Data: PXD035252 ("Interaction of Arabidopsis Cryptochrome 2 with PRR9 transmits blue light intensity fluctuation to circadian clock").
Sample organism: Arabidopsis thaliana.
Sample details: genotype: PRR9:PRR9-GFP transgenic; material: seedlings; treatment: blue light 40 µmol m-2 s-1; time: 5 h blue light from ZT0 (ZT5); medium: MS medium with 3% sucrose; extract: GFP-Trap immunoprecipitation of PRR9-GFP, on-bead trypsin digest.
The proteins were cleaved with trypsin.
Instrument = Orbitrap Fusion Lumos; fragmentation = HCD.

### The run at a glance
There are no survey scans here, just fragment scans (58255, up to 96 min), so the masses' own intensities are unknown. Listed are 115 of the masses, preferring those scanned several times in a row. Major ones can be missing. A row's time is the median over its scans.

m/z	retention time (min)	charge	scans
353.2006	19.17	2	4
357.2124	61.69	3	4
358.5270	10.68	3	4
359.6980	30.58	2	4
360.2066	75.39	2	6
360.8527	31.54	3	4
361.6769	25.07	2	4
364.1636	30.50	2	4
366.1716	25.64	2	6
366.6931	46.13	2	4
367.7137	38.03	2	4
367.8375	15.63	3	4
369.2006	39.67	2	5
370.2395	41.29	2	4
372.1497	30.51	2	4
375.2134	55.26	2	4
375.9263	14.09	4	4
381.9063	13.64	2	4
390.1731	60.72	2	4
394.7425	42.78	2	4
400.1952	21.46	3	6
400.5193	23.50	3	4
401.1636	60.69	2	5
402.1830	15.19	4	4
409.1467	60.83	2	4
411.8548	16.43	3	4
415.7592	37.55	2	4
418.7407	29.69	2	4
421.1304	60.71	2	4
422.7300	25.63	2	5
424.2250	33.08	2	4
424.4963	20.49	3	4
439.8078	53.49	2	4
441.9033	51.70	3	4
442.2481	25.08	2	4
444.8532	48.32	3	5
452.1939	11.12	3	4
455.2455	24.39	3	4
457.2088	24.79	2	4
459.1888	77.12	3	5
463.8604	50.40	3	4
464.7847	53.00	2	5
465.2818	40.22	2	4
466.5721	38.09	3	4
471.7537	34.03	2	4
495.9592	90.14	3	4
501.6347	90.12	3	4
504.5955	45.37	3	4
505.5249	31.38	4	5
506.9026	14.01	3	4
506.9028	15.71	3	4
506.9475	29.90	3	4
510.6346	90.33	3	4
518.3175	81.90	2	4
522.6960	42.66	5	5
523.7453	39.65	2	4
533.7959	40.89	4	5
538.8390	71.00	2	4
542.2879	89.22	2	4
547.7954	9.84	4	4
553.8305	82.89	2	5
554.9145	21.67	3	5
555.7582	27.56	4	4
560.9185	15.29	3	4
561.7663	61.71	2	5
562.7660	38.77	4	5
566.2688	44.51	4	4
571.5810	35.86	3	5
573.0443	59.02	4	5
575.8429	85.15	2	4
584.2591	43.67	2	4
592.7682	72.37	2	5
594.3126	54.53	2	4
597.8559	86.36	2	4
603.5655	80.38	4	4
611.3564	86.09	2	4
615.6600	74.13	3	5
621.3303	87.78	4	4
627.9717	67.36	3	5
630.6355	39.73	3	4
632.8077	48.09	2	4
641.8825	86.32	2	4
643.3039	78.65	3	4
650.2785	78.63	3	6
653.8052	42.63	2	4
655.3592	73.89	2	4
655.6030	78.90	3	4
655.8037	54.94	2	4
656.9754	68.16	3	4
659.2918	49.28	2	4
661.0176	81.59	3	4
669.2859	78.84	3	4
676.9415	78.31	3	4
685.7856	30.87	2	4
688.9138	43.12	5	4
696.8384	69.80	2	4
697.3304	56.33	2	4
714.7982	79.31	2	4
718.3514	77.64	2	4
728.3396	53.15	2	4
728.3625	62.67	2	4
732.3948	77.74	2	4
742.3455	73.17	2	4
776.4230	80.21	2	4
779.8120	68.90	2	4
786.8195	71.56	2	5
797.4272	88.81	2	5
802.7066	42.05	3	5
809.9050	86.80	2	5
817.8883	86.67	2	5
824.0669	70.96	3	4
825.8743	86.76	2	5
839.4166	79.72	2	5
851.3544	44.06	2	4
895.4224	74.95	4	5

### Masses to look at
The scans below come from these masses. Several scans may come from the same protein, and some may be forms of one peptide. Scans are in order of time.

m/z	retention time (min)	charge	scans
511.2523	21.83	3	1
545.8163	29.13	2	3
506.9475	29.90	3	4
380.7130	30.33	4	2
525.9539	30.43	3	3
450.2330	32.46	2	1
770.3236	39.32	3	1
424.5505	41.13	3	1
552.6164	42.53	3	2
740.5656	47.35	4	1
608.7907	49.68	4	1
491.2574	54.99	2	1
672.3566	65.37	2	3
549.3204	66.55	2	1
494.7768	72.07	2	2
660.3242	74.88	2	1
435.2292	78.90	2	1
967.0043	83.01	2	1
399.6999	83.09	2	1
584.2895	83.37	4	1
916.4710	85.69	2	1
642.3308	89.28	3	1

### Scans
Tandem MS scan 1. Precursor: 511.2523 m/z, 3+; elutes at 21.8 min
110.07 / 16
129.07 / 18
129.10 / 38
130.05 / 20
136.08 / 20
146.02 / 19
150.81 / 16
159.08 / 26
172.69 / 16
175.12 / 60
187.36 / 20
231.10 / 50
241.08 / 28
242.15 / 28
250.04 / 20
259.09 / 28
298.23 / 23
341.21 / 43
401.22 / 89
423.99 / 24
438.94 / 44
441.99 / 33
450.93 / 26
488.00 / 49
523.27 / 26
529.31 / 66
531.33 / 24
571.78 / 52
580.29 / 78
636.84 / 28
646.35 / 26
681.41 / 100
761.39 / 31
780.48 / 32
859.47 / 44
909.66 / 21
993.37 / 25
Sequence: EEINGEGSSVKPER via the M+1 peak (confidence 0.99)
Source protein: argininosuccinate lyase (AT9943_LOCUS18841, A0A7G2F6K8)
Annotated peaks:
401.22  y3
580.29  y11²⁺
529.31  y4
175.12  y1
571.78  y11-NH3²⁺
231.10  a2
859.47  y8
241.08  b2-H2O
259.09  b2
636.84  y12²⁺
523.27  y10²⁺

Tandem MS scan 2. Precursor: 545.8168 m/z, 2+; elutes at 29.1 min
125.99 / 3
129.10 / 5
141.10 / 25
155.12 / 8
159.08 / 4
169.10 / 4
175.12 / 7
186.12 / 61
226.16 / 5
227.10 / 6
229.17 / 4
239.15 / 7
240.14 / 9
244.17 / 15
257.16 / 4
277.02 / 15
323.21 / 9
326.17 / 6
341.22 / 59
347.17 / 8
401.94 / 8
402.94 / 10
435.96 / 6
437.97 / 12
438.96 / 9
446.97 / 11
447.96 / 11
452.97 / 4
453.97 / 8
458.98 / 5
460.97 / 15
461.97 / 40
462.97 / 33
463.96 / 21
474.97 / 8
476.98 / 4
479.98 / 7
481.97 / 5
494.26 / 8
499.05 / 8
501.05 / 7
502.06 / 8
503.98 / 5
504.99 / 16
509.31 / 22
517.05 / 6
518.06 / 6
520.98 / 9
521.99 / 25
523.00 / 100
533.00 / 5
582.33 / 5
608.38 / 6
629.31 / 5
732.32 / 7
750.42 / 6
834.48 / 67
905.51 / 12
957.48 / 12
Sequence: [+57.0215]-KAPEVPAPPK (confidence 0.80); else K[+57.0215]APEVPAPPK (confidence 0.05)
The doubt is over which residue is modified.
Source protein: Expressed protein (At2g25670, Q9SL96)
Annotated peaks under the best match:
834.48  y8
186.12  b1
341.22  y3
509.31  y5
244.17  y2
905.51  y9
240.14  b2-NH3
323.21  y3-H2O
239.15  b2-H2O
750.42  b7
608.38  y6
226.16  y2-H2O
129.10  y1-H2O
582.33  b5
257.16  b2
229.17  a2

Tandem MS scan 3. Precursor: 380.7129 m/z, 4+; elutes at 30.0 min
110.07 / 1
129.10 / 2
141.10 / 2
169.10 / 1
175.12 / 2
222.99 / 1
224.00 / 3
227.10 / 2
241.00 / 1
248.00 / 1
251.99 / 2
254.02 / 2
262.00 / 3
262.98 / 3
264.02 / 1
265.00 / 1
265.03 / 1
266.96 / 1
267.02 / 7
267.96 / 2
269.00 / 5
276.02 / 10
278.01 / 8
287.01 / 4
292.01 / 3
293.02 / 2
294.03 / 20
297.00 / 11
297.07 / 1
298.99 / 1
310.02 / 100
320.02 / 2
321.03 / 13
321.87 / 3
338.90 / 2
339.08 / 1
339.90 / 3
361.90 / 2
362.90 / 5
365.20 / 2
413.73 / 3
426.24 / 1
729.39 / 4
Sequence: KAPEVPAPPKEAER via the M+1 peak (confidence 0.50); else something else (confidence 0.50)
Source protein: Expressed protein (At2g25670, Q9SL96), if the peptide is right
Annotated peaks:
729.39  y6
413.73  y7²⁺
365.20  y6²⁺
175.12  y1
426.24  b4

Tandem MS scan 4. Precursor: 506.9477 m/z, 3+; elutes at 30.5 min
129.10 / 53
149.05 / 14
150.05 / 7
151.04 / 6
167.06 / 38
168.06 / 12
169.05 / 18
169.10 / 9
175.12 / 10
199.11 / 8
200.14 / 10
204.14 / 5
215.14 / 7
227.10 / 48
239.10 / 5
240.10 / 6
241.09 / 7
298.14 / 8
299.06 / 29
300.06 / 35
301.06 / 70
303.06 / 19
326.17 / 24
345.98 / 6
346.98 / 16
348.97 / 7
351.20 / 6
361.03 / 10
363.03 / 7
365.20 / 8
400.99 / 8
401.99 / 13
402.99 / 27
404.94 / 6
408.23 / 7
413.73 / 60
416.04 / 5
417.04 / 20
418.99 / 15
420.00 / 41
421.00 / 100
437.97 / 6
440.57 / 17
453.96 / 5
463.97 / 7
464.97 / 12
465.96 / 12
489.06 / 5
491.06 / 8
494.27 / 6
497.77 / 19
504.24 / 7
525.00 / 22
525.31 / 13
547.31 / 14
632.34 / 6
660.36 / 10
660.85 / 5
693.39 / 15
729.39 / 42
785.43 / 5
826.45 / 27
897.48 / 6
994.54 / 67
Sequence: KAPEVPAPPKEAER (confidence 0.99)
Source protein: Expressed protein (At2g25670, Q9SL96)
Annotated peaks:
994.54  y9
413.73  y7²⁺
729.39  y6
826.45  y7
326.17  PEV internal
497.77  y9²⁺
440.57  y12³⁺
693.39  b7
547.31  y10²⁺
525.31  b5
175.12  y1
200.14  b2
660.36  y12²⁺
298.14  APE internal
365.20  y6²⁺
504.24  y4
408.23  b4-H2O
897.48  y8
632.34  y5
494.27  PEVPA internal

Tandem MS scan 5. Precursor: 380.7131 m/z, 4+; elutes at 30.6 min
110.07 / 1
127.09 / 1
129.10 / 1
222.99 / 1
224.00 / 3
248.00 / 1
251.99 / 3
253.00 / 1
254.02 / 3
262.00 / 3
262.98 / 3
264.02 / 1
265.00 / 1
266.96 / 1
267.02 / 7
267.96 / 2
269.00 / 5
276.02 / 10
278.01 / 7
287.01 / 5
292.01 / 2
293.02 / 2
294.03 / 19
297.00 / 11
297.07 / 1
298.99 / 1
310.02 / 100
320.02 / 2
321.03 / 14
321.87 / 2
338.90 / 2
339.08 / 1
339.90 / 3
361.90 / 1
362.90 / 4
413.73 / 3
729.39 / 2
Sequence: KAPEVPAPPKEAER via the M+1 peak (confidence 0.45); else something else (confidence 0.55)
Source protein: Expressed protein (At2g25670, Q9SL96), if the peptide is right
Annotated peaks:
413.73  y7²⁺
729.39  y6

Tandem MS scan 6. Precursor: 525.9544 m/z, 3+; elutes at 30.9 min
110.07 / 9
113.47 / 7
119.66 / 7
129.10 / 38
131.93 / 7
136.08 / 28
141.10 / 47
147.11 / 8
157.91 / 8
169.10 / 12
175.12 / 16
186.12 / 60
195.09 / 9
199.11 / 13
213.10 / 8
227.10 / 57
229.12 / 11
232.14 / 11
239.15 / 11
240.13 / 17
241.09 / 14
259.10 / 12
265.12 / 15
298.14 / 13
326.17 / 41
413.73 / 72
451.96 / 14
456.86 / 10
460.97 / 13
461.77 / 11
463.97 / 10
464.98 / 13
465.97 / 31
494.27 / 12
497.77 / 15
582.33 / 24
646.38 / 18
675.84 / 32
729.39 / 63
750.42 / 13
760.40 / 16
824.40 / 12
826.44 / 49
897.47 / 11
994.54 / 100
Sequence: [+57.0215]-KAPEVPAPPKEAER (confidence 0.30); else something else (confidence 0.70)
Source protein: Expressed protein (At2g25670, Q9SL96), if the peptide is right
Annotated peaks:
994.54  y9
413.73  y7²⁺
729.39  y6
186.12  b1
227.10  PE internal
826.44  y7
326.17  PEV internal
582.33  b5
240.13  b2-NH3
175.12  y1
497.77  y9²⁺
199.11  PE-CO internal
298.14  APE internal
750.42  b7
169.10  b3-NH3²⁺
229.12  EV internal
239.15  b2-H2O

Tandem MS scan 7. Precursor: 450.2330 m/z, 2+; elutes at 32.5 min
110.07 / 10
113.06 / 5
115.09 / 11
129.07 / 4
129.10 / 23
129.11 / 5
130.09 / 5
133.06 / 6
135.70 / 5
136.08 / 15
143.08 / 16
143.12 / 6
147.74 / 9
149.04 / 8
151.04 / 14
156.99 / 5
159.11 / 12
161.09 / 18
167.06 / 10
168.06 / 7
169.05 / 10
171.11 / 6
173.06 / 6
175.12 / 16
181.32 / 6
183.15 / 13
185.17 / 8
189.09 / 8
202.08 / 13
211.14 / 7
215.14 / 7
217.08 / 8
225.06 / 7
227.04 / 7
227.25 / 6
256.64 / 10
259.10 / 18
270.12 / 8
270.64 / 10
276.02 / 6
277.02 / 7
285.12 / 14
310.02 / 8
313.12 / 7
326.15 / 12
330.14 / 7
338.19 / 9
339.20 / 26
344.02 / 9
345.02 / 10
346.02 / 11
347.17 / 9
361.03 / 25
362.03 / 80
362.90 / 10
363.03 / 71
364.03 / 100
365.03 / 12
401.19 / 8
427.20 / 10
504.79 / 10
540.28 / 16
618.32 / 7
Sequence: SNGAPIQAAA (confidence 0.90)
Source protein: T20H2.2 protein (T20H2.2, Q9LNU5)
Annotated peaks:
161.09  y2
259.10  b3
143.08  y2-H2O
540.28  b6
202.08  b2
427.20  b5
330.14  b4
313.12  b4-NH3

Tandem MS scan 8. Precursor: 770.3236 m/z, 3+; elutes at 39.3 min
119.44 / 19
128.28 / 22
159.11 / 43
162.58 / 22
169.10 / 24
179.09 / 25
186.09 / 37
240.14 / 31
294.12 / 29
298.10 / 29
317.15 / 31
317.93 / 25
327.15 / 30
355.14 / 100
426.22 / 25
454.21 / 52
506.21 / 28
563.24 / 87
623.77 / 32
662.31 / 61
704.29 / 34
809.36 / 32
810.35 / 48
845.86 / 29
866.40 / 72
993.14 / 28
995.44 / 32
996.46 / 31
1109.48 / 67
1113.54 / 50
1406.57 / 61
Sequence: VSASNC[+57.0215]ANVC[+57.0215]HNEGFVGGNC[+57.0215]R (confidence 0.99)
Source protein: Defensin-like protein 2 (PDF2.2, Q39182)
Annotated peaks:
563.24  y5
866.40  y8
1109.48  y10
662.31  y6
1406.57  y12
810.35  y14²⁺
159.11  a2
186.09  AN internal
809.36  y7
623.77  y11²⁺
995.44  y9
240.14  b3-H2O
845.86  y15²⁺
506.21  y4
169.10  b2-H2O

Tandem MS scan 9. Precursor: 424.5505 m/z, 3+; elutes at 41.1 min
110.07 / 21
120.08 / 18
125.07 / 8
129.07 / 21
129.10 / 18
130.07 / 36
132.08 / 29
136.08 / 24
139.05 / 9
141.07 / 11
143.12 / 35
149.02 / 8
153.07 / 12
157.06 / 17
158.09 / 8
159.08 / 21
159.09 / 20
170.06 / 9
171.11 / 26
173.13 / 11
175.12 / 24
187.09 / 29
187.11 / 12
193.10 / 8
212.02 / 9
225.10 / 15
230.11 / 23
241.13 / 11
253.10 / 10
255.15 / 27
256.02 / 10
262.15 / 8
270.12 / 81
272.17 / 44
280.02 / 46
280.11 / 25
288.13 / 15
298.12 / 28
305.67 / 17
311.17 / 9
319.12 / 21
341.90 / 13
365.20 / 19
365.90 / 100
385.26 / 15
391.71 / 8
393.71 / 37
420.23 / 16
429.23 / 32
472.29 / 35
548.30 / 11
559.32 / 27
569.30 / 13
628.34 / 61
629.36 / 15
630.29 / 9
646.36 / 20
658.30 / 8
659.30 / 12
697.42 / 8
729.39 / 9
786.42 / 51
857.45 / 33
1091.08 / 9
Sequence: WDLGATGDLPAR (confidence 0.60); else something else (confidence 0.40)
Source protein: Putative leucine-rich repeat receptor-like serine/threonine-protein kinase At2g19230 (At2g19230, O64556), if the peptide is right
Annotated peaks:
628.34  y6
857.45  y9
429.23  y9²⁺
175.12  y1
159.09  immonium W
365.20  y7²⁺
305.67  y6-H2O²⁺
729.39  y7
158.09  y1-NH3

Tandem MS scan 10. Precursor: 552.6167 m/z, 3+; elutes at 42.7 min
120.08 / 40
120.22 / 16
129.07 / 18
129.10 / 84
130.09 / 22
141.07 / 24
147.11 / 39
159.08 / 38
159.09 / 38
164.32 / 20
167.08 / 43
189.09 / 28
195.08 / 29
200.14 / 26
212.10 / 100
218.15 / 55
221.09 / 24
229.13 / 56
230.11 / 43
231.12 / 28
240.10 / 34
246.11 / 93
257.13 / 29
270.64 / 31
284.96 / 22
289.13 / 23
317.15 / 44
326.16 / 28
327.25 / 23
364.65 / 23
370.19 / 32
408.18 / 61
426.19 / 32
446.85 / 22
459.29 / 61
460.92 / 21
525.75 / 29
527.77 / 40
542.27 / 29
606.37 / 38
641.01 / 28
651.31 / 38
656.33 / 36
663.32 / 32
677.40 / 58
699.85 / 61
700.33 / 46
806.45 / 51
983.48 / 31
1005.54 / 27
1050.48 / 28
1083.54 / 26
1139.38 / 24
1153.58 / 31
Sequence: C[+57.0215]KHPQAQEAFGALAK (confidence 0.99)
Source protein: Chaperone DnaJ-domain superfamily protein (At5g22080, Q9C580)
Annotated peaks:
129.10  y1-H2O
408.18  b3-H2O
459.29  y5
677.40  y7
218.15  y2
806.45  y8
317.15  b5-H2O²⁺
120.08  immonium F
147.11  y1
606.37  y6
651.31  b5
426.19  b3
663.32  b12²⁺
1050.48  b9
326.16  b5²⁺
1005.54  y10
200.14  y2-H2O
289.13  b2
130.09  y1-NH3

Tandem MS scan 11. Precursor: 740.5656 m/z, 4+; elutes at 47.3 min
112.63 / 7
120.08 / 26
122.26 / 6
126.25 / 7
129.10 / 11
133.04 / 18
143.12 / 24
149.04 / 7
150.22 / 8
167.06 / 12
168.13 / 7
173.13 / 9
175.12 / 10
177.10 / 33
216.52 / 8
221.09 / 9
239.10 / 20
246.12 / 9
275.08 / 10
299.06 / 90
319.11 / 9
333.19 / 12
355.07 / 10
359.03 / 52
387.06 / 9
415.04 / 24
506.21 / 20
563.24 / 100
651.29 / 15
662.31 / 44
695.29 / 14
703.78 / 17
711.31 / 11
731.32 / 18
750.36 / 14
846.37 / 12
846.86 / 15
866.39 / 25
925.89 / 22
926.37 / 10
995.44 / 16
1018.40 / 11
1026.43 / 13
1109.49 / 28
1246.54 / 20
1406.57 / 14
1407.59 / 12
Relative to scan 8, this peptide measures about 650.28 Da heavier. The peaks in common include scan 8's y4, y5, y6, y8, y9 and y12.
Sequence: [+57.0215]-FKGTC[+57.0215]VSASNC[+57.0215]ANVC[+57.0215]HNEGFVGGNC[+57.0215]R (confidence 0.70); else something else (confidence 0.30)
Source protein: Defensin-like protein 2 (PDF2.2, Q39182), if the peptide is right
Annotated peaks:
563.24  y5
662.31  y6
177.10  a1
1109.49  b10
120.08  immonium F
866.39  y8
925.89  b16²⁺
506.21  y4
1246.54  y11
133.04  immonium C(cam)
703.78  y12²⁺
995.44  y9
651.29  b5
1406.57  y12
750.36  b6
1026.43  y18²⁺
333.19  b2
275.08  NC[+57.0215] internal
175.12  y1
319.11  GTC[+57.0215] internal

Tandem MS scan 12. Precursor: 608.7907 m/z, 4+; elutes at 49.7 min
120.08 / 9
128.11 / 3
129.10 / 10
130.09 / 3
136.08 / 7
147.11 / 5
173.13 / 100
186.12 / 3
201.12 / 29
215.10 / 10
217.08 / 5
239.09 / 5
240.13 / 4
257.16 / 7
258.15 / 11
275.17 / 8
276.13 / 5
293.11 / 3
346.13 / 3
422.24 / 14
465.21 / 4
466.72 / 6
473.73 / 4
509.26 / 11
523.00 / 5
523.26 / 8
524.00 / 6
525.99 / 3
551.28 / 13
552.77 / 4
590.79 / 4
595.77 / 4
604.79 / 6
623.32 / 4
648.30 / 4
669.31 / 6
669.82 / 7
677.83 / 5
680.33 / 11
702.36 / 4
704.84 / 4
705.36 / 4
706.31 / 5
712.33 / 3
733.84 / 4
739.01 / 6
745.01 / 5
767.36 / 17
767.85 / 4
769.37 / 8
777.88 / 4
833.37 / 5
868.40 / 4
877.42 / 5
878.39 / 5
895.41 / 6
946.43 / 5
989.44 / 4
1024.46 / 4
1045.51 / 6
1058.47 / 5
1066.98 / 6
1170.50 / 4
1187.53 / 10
Sequence: SLVDEGKHEHIYEQSEEFQK (confidence 0.99)
Source protein: Chaperone DnaJ-domain superfamily protein (At5g22080, Q9C580)
Annotated peaks:
173.13  a2
201.12  b2
767.36  y6
422.24  y3
551.28  y4
680.33  y5
258.15  y2-NH3
129.10  y1-H2O
1187.53  y9
215.10  VD internal
120.08  immonium F
769.37  b13²⁺
275.17  y2
136.08  immonium Y
257.16  y2-H2O
895.41  y7
1066.98  y17²⁺
1058.47  y17-NH3²⁺
147.11  y1
878.39  y7-NH3
217.08  SE internal
276.13  FQ internal
877.42  y7-H2O
868.40  b15-NH3²⁺
1170.50  y9-NH3
1024.46  y8
623.32  b11²⁺
704.84  b12²⁺
346.13  SEE internal
293.11  YE internal
186.12  GK internal
130.09  y1-NH3

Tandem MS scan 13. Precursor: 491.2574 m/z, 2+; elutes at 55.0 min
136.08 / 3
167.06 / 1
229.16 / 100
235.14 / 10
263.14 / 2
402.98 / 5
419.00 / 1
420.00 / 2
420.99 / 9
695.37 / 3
Sequence: GDLGSYLQK via the M+1 peak (confidence 0.60); else something else (confidence 0.40)
Source protein: Uncharacterized protein At2g31800 (At2g31800, Q9SKC0), if the peptide is right
Annotated peaks:
136.08  immonium Y
695.37  y6

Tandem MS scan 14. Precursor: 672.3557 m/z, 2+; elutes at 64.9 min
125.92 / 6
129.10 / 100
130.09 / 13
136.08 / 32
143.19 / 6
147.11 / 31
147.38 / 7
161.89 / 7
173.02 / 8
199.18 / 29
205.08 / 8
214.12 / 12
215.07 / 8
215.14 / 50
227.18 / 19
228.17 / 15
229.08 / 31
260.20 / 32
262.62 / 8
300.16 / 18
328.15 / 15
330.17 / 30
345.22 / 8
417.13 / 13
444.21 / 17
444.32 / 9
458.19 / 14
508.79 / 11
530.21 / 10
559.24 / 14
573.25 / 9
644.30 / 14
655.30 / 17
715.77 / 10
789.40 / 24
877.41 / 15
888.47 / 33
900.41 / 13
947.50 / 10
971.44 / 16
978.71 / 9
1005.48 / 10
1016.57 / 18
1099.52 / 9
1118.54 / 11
Sequence: [+42.0106]-GEVKVDDDAILK (confidence 0.99)
Source protein: Chaperone DnaJ-domain superfamily protein (At5g22080, Q9C580)
Annotated peaks:
129.10  y1-H2O
888.47  y8
260.20  y2
147.11  y1
229.08  b2
789.40  y7
300.16  a3
1016.57  y9
971.44  b9
328.15  b3
417.13  DDDA internal
900.41  b8
130.09  y1-NH3
508.79  y9²⁺
444.32  y4

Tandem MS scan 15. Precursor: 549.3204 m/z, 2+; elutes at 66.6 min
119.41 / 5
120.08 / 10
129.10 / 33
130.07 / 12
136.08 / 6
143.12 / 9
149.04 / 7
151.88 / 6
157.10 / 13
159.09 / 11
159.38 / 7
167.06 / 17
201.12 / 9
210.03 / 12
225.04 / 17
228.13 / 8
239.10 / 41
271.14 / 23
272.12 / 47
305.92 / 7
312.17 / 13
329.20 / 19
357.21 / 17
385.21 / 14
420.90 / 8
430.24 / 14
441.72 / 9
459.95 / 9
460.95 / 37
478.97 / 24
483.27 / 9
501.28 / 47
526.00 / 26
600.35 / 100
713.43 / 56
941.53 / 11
Sequence: GVDILVATPGR (confidence 0.99)
Source protein: DEAD-box ATP-dependent RNA helicase 37 (RH37, Q84W89) (or a close relative)
Annotated peaks:
600.35  y6
713.43  y7
501.28  y5
272.12  b3
129.10  a2
329.20  y3
357.21  a4
385.21  b4
430.24  y4
312.17  y3-NH3
157.10  b2
941.53  y9
483.27  y5-H2O

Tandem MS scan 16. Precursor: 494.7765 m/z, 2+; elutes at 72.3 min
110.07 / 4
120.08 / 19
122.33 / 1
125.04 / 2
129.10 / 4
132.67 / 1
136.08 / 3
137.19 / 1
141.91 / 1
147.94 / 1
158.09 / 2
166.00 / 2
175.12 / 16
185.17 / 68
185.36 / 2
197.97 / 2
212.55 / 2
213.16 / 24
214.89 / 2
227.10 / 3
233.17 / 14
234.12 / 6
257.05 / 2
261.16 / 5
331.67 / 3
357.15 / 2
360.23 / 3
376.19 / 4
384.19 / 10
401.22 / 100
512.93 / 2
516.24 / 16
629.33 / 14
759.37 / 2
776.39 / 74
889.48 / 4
Sequence: VIFLDPER (confidence 0.99)
Source protein: Vesicle-associated protein 4-2 (PVA42, Q8VYN2)
Annotated peaks:
401.22  y3
776.39  y6
185.17  a2
213.16  b2
120.08  immonium F
175.12  y1
516.24  y4
233.17  IF-CO internal
629.33  y5
384.19  y3-NH3
261.16  IF internal
376.19  FLD internal
889.48  y7
360.23  b3
227.10  PE internal
759.37  y6-NH3
158.09  y1-NH3

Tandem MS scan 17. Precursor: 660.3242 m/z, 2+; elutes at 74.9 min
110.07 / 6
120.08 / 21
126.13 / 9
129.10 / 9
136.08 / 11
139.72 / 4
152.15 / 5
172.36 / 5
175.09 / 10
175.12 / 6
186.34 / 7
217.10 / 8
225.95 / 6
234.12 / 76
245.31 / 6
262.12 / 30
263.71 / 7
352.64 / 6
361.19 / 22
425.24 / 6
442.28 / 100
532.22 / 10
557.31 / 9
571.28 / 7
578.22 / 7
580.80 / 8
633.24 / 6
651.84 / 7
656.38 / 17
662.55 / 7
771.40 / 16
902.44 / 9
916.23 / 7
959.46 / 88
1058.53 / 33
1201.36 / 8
Sequence: NFVGMDVDPVAR (confidence 0.99)
Source protein: argininosuccinate lyase (AT9943_LOCUS18841, A0A7G2F6K8)
Annotated peaks:
442.28  y4
959.46  y9
234.12  a2
1058.53  y10
262.12  b2
361.19  b3
120.08  immonium F
656.38  y6
771.40  y7
532.22  b5-NH3
902.44  y8
557.31  y5
175.12  y1

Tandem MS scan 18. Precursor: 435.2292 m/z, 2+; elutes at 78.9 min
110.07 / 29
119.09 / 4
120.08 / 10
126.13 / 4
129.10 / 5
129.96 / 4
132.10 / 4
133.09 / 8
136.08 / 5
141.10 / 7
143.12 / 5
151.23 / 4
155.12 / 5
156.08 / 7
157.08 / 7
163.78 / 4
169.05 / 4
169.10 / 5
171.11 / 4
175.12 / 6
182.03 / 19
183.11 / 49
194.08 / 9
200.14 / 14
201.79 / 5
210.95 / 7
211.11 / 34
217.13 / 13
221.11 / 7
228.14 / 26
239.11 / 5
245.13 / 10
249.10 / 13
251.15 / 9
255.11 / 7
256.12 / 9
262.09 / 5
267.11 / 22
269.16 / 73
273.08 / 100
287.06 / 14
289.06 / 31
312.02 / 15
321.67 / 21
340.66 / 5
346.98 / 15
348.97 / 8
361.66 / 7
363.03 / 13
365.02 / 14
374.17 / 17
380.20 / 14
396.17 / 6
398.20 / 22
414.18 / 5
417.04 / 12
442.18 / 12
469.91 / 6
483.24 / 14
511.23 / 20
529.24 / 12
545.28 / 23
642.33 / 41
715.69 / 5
Sequence: LNPFEHL (confidence 0.98)
Source protein: Chaperone DnaJ-domain superfamily protein (At5g22080, Q9C580)
Annotated peaks:
269.16  y2
642.33  y5
211.11  b2-NH3
110.07  immonium H
228.14  b2
545.28  y4
398.20  y3
321.67  y5²⁺
511.23  PFEH internal
374.17  PFE internal
380.20  y3-H2O
200.14  a2
120.08  immonium F
251.15  y2-H2O
396.17  FEH-H2O internal
414.18  FEH internal
132.10  y1

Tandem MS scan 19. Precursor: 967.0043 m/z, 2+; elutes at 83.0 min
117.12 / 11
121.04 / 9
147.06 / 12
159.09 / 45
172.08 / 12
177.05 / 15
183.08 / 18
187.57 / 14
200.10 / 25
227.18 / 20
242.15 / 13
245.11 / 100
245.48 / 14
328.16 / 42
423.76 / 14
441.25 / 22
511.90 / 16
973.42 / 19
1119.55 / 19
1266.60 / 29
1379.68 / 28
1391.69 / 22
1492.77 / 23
Sequence: AQQLLLNDQERDYILT (confidence 0.90)
Source protein: Chaperone DnaJ-domain superfamily protein (At5g22080, Q9C580)
Annotated peaks:
328.16  b3
1266.60  y10
1379.68  y11
200.10  b2
1492.77  y12
441.25  b4
183.08  b2-NH3

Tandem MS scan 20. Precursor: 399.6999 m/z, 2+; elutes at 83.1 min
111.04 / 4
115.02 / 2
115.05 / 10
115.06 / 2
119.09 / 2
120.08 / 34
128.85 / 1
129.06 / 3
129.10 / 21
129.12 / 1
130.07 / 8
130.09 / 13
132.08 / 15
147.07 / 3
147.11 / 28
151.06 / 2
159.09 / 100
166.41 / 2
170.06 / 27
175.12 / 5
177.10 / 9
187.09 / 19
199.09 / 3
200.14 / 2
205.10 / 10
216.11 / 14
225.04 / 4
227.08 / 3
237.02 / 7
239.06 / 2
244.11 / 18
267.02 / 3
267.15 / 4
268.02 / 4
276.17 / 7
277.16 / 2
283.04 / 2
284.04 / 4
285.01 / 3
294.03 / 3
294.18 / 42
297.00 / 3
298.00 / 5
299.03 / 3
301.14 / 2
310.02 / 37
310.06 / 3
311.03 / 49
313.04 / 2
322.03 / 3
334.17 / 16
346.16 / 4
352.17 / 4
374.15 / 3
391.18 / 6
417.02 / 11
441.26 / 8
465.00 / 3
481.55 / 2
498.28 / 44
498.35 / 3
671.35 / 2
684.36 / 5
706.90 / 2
Sequence: GGWGFFK (confidence 0.98)
Source protein: Vesicle-associated protein 4-2 (PVA42, Q8VYN2)
Annotated peaks:
159.09  immonium W
498.28  y4
294.18  y2
120.08  immonium F
147.11  y1
129.10  y1-H2O
244.11  GW internal
334.17  y5-NH3²⁺
216.11  GW-CO internal
130.09  y1-NH3
115.05  b2
205.10  GF internal
177.10  GF-CO internal
441.26  y3
276.17  y2-H2O
391.18  WGF internal
684.36  y5
352.17  GFF internal
277.16  y2-NH3

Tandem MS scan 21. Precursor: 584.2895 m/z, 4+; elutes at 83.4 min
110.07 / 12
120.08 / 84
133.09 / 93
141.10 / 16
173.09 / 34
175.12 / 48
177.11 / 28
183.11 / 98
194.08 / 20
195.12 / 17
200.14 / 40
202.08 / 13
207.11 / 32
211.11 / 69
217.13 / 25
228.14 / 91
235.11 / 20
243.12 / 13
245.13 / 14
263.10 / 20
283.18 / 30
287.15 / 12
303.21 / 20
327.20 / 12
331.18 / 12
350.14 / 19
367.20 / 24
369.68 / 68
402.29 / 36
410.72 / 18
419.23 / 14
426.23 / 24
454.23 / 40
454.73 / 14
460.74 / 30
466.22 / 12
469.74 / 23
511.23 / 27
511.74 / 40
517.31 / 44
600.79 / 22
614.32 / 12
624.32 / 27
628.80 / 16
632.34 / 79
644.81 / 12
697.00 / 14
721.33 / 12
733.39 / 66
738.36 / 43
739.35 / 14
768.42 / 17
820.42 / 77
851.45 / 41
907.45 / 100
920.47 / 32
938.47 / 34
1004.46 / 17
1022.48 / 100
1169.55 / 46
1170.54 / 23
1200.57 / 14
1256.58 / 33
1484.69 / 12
Sequence: LNPFEHLNLSFDSSTDDVKR (confidence 0.99)
Source protein: Chaperone DnaJ-domain superfamily protein (At5g22080, Q9C580)
Annotated peaks:
907.45  y8
1022.48  y9
228.14  b2
120.08  immonium F
632.34  y5
820.42  y7
211.11  b2-NH3
369.68  b6²⁺
733.39  y6
175.12  y1
1169.55  y10
517.31  y4
738.36  b6
851.45  b7
200.14  a2
511.74  y9²⁺
454.23  y8²⁺
402.29  y3
1256.58  y11
207.11  SF-CO internal
511.23  PFEH internal
624.32  PFEHL internal
367.20  y6²⁺
426.23  b7²⁺
303.21  y2
263.10  FD internal
235.11  SF internal
350.14  SFD internal
410.72  y7²⁺
1004.46  y9-H2O
628.80  y11²⁺
245.13  y6³⁺
614.32  y5-H2O
110.07  immonium H
721.33  b6-NH3

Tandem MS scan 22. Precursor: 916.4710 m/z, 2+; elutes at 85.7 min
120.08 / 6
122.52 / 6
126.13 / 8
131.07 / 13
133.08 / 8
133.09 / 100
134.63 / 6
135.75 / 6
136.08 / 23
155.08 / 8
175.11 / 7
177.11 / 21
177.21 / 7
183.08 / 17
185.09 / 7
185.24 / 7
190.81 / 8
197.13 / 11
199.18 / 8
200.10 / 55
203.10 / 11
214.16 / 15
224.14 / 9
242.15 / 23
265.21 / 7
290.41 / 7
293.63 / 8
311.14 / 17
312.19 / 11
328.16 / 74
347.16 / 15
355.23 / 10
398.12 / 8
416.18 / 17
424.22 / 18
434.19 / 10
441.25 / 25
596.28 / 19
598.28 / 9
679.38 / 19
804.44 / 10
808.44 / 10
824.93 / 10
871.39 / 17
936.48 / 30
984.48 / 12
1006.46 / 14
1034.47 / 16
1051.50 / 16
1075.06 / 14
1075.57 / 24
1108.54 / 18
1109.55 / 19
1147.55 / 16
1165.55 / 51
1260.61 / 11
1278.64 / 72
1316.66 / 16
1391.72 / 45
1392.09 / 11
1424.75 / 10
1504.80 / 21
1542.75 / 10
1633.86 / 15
Compared with scan 19, this peptide measures about 101.07 Da lighter. The peaks in common include that scan's b2, b3 and b4. Shifted by that mass: scan 19's y10 to 1165.55 (y9 here), y11 to 1278.64 (y10 here), y12 to 1391.72 (y11 here).
Sequence: AQQLLLNDQERDYIL (confidence 0.90)
Source protein: Chaperone DnaJ-domain superfamily protein (At5g22080, Q9C580)
Annotated peaks:
328.16  b3
1278.64  y10
200.10  b2
1165.55  y9
1391.72  y11
936.48  y7
441.25  b4
136.08  immonium Y
242.15  QL internal
1504.80  y12
679.38  y5
424.22  b4-NH3
183.08  b2-NH3
311.14  b3-NH3
1051.50  y8
1147.55  y9-H2O
214.16  QL-CO internal
355.23  QLL internal

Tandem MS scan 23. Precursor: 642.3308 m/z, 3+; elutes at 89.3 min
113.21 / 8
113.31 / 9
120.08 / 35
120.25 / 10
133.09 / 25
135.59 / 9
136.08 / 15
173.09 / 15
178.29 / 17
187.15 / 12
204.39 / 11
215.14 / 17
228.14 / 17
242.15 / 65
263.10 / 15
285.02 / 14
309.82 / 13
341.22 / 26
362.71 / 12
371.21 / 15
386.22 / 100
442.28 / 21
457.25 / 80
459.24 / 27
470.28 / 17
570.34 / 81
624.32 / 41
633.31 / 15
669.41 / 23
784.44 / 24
Sequence: TLQNSLYSSFDVLAPGGR (confidence 0.90)
Source protein: argininosuccinate lyase (AT9943_LOCUS18841, A0A7G2F6K8)
Annotated peaks:
386.22  y4
570.34  y6
457.25  y5
242.15  LQ internal
120.08  immonium F
784.44  y8
669.41  y7
215.14  b2
136.08  immonium Y
187.15  a2

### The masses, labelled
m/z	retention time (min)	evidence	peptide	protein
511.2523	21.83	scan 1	EEINGEGSSVKPER via the M+1 peak	argininosuccinate lyase (A0A7G2F6K8)
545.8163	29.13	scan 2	[+57.0215]-KAPEVPAPPK (site uncertain)	Expressed protein (Q9SL96)
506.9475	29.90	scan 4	KAPEVPAPPKEAER	Expressed protein (Q9SL96)
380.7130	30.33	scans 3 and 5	KAPEVPAPPKEAER via the M+1 peak (only a guess)	Expressed protein (Q9SL96), if the peptide is right
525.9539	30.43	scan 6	[+57.0215]-KAPEVPAPPKEAER (only a guess)	Expressed protein (Q9SL96), if the peptide is right
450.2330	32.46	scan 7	SNGAPIQAAA	T20H2.2
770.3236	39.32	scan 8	VSASNC[+57.0215]ANVC[+57.0215]HNEGFVGGNC[+57.0215]R	PDF2.2
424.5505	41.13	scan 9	WDLGATGDLPAR (uncertain)	At2g19230, if the peptide is right
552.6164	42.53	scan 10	C[+57.0215]KHPQAQEAFGALAK	Chaperone DnaJ-domain superfamily protein (Q9C580)
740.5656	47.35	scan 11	[+57.0215]-FKGTC[+57.0215]VSASNC[+57.0215]ANVC[+57.0215]HNEGFVGGNC[+57.0215]R (uncertain)	PDF2.2, if the peptide is right
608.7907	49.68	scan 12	SLVDEGKHEHIYEQSEEFQK	Chaperone DnaJ-domain superfamily protein (Q9C580)
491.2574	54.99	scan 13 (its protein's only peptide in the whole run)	GDLGSYLQK via the M+1 peak (uncertain)	Uncharacterized protein At2g31800 (Q9SKC0), if the peptide is right (rests on one peptide)
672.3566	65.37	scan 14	[+42.0106]-GEVKVDDDAILK	Chaperone DnaJ-domain superfamily protein (Q9C580)
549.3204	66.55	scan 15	GVDILVATPGR	RH37 (or a close relative)
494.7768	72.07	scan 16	VIFLDPER	PVA42
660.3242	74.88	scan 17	NFVGMDVDPVAR	argininosuccinate lyase (A0A7G2F6K8)
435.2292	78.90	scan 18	LNPFEHL	Chaperone DnaJ-domain superfamily protein (Q9C580)
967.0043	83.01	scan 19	AQQLLLNDQERDYILT	Chaperone DnaJ-domain superfamily protein (Q9C580)
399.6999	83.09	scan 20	GGWGFFK	PVA42
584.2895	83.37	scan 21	LNPFEHLNLSFDSSTDDVKR	Chaperone DnaJ-domain superfamily protein (Q9C580)
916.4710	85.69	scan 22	AQQLLLNDQERDYIL	Chaperone DnaJ-domain superfamily protein (Q9C580)
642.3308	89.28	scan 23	TLQNSLYSSFDVLAPGGR	argininosuccinate lyase (A0A7G2F6K8)

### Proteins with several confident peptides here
- Scans 1, 17 and 23: 3 peptides of argininosuccinate lyase (AT9943_LOCUS18841, A0A7G2F6K8). These scans cover residues 138-149, 312-329 and 356-369 of its 929 residues.
- Scans 2 and 4: 2 peptides of Expressed protein (At2g25670, Q9SL96). These scans cover residues 143-156 of its 318 residues. Scans 3, 5 and 6 may belong here too.
- Scans 10, 12, 14, 18, 19, 21 and 22: 7 peptides of Chaperone DnaJ-domain superfamily protein (At5g22080, Q9C580). These scans cover residues 2-13, 37-56, 70-100 and 127-146 of its 246 residues.
- Scans 16 and 20: 2 peptides of Vesicle-associated protein 4-2 (PVA42, Q8VYN2). These scans cover residues 14-20 and 226-233 of its 295 residues.